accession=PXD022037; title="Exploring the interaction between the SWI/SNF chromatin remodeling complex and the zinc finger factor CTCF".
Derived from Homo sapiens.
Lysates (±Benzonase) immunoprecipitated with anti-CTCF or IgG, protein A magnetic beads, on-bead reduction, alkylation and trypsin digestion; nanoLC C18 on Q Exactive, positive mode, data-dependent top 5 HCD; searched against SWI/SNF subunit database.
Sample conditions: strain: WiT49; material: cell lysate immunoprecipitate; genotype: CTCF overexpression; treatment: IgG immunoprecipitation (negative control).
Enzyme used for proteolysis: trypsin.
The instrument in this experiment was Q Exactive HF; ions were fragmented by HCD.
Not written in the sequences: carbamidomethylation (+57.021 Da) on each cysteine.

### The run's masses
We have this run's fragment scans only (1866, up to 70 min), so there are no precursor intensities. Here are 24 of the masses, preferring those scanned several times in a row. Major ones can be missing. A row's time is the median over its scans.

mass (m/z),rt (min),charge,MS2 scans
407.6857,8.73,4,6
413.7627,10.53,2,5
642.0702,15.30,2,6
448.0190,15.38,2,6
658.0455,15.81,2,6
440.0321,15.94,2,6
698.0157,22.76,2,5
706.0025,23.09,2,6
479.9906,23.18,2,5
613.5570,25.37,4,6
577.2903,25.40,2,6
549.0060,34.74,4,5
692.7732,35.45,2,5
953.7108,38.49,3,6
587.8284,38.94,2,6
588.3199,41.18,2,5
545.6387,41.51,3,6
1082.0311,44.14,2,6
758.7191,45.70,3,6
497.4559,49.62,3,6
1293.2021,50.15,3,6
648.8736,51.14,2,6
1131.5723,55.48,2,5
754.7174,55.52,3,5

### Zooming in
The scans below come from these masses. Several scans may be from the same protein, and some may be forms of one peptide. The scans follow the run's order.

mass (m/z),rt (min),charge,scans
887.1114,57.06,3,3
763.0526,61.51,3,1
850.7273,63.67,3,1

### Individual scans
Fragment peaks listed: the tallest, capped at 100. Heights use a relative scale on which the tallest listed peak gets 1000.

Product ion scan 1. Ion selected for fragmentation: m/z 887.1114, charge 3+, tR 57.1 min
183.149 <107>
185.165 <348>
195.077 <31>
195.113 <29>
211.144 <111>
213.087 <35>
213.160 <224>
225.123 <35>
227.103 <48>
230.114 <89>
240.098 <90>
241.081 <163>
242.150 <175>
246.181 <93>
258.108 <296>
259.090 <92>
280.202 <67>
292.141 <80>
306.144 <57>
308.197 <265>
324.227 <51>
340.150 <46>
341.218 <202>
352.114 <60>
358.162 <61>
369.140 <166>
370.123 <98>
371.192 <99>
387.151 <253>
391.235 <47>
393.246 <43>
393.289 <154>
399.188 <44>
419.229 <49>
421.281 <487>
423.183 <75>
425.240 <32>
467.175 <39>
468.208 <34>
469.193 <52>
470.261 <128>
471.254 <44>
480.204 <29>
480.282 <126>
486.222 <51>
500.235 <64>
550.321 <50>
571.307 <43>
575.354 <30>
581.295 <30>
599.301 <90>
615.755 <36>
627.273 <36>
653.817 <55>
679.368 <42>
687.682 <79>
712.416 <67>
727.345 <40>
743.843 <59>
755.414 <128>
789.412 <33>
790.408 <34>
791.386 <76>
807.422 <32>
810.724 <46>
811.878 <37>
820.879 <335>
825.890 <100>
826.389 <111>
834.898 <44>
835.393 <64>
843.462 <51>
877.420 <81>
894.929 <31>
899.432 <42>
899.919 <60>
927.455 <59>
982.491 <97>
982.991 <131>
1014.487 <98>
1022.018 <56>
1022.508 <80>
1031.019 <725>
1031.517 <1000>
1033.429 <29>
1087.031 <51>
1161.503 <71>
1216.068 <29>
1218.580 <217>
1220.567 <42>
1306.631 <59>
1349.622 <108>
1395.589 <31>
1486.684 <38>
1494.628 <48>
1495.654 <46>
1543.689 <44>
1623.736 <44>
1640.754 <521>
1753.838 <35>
Top hit: VLQEEPPLLPGHMGFSGDFQSFVK
Probability: 99%
Protein: Dual specificity mitogen-activated protein kinase kinase 7 (MAP2K7, O14733)
Assignments: y19++ isotope 1031.517, y19++ 1031.019, y15+ 1640.754, int PPLL 421.281, a2+ 185.165, y15++ 820.879, int PPL 308.197, int QEE 387.151, b2+ 213.160, y11+ 1218.580, b3+ 341.218, int QEE-H2O 369.140, y18++ isotope 982.991, b4+ 470.261, y6+ 755.414, y4+ 480.282, y12+ 1349.622, int LQE 371.192, y9+ 1014.487, y18++ 982.491, y2+ 246.181, b5+ 599.301, y16++ 877.420, y19-NH3++ 1022.508, int PGH 292.141, int PGHM 423.183, int LQEE 500.235, y8+ 927.455, y13++ 743.843, y19-H2O++ 1022.018, int PLL 324.227, y20-NH3++ 1087.031, y15-NH3+ 1623.736, y14+ 1543.689, y3+ 393.246, a5+ 571.307, y13+ 1486.684, y15-H2O++ 811.878, int PGHMGF 627.273, y16+ 1753.838, b5-H2O+ 581.295, int PPLLPG 575.354, int PGHMG 480.204

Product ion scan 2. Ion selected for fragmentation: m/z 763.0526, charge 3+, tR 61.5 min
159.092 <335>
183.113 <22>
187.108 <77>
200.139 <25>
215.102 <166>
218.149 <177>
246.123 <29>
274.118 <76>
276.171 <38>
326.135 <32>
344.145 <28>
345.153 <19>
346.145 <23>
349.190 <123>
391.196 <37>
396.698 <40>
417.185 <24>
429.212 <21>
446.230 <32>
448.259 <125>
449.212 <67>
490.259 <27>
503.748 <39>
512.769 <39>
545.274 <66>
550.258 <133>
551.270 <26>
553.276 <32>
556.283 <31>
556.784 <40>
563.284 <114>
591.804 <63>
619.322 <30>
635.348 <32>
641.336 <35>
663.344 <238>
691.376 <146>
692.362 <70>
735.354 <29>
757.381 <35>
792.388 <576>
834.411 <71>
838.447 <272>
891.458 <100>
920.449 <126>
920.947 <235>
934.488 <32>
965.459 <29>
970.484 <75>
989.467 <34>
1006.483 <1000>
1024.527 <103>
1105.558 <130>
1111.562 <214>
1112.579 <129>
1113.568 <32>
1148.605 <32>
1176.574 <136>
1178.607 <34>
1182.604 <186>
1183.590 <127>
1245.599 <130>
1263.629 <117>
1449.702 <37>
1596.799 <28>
Top hit: RYETLEVDVASWFKDVMAK
Probability: 99%
Protein: Dual specificity mitogen-activated protein kinase kinase 7 (MAP2K7, O14733)
Assignments: b8+ 1006.483, b6+ 792.388, W immonium 159.092, y7+ 838.447, b5+ 663.344, b15++ isotope 920.947, y9+ 1111.562, y10+ 1182.604, y2+ 218.149, int VD 215.102, y6+ 691.376, b10+ 1176.574, b4+ 550.258, b9+ 1105.558, b11-H2O+ 1245.599, b15++ 920.449, y4+ 448.259, y3+ 349.190, b11+ 1263.629, y5+ 563.284, y8+ 1024.527, b7+ 891.458, int VD-CO 187.108, int SW 274.118, b3+ 449.212, y5-H2O+ 545.274, y10++ 591.804, y9++ isotope 556.784, b6++ 396.698, b8++ 503.748, y8++ 512.769, int FK 276.171, int FKD 391.196, b12+ 1449.702, y11++ 641.336, precursor-NH3+++ 757.381, b8-NH3+ 989.467, b9++ 553.276, a5+ 635.348, int EVD-H2O 326.135, b7++ 446.230, y9++ 556.283, int SW-CO 246.123, int EVD 344.145, y2-H2O+ 200.139, int DVM 346.145, int ASW 345.153

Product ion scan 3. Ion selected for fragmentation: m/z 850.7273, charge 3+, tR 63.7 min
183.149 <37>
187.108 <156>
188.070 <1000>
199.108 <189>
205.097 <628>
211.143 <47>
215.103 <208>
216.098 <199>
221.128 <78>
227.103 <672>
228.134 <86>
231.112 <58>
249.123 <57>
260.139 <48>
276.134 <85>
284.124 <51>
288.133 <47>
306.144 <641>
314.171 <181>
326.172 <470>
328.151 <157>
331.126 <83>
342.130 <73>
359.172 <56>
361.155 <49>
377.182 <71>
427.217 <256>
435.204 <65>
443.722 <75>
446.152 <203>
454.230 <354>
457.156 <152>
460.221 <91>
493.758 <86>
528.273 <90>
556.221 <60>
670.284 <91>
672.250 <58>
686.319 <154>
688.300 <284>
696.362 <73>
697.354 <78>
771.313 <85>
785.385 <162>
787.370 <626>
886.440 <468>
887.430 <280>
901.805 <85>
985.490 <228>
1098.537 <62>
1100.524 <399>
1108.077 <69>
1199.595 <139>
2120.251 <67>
Top hit: TPEVTCVVVDVSQDDPEVQFTW
Probability: 99%
Assignments: int PE 227.103, y2+ 306.144, y1+ 205.097, b7+ 787.370, int PEV 326.172, b8+ 886.440, b10+ 1100.524, int PEVQ 454.230, b6+ 688.300, b4+ 427.217, b9+ 985.490, int VD 215.103, int SQDD 446.152, int SQ 216.098, b2+ 199.108, int VVD 314.171, b3+ 328.151, int VS 187.108, int PEVTCV 686.319, int DDPE 457.156, b11+ 1199.595, b6-H2O+ 670.284, int VTCV 460.221, b5+ 528.273, int VQ 228.134, int QF 276.134, int SQD 331.126, int FT-CO 221.128, int DPE 342.130, int QFT 377.182, y3-H2O+ 435.204, int FT-H2O 231.112, int FT 249.123, int CVV 359.172, int VTC 361.155, y2-H2O+ 288.133

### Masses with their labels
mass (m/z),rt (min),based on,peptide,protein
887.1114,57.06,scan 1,VLQEEPPLLPGHMGFSGDFQSFVK,MAP2K7
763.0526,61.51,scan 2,RYETLEVDVASWFKDVMAK,MAP2K7
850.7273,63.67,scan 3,TPEVTCVVVDVSQDDPEVQFTW,-

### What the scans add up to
- Scans 1 and 2: 2 peptides of Dual specificity mitogen-activated protein kinase kinase 7 (MAP2K7, O14733). These scans cover residues 335-358 and 382-400 of its 419 residues.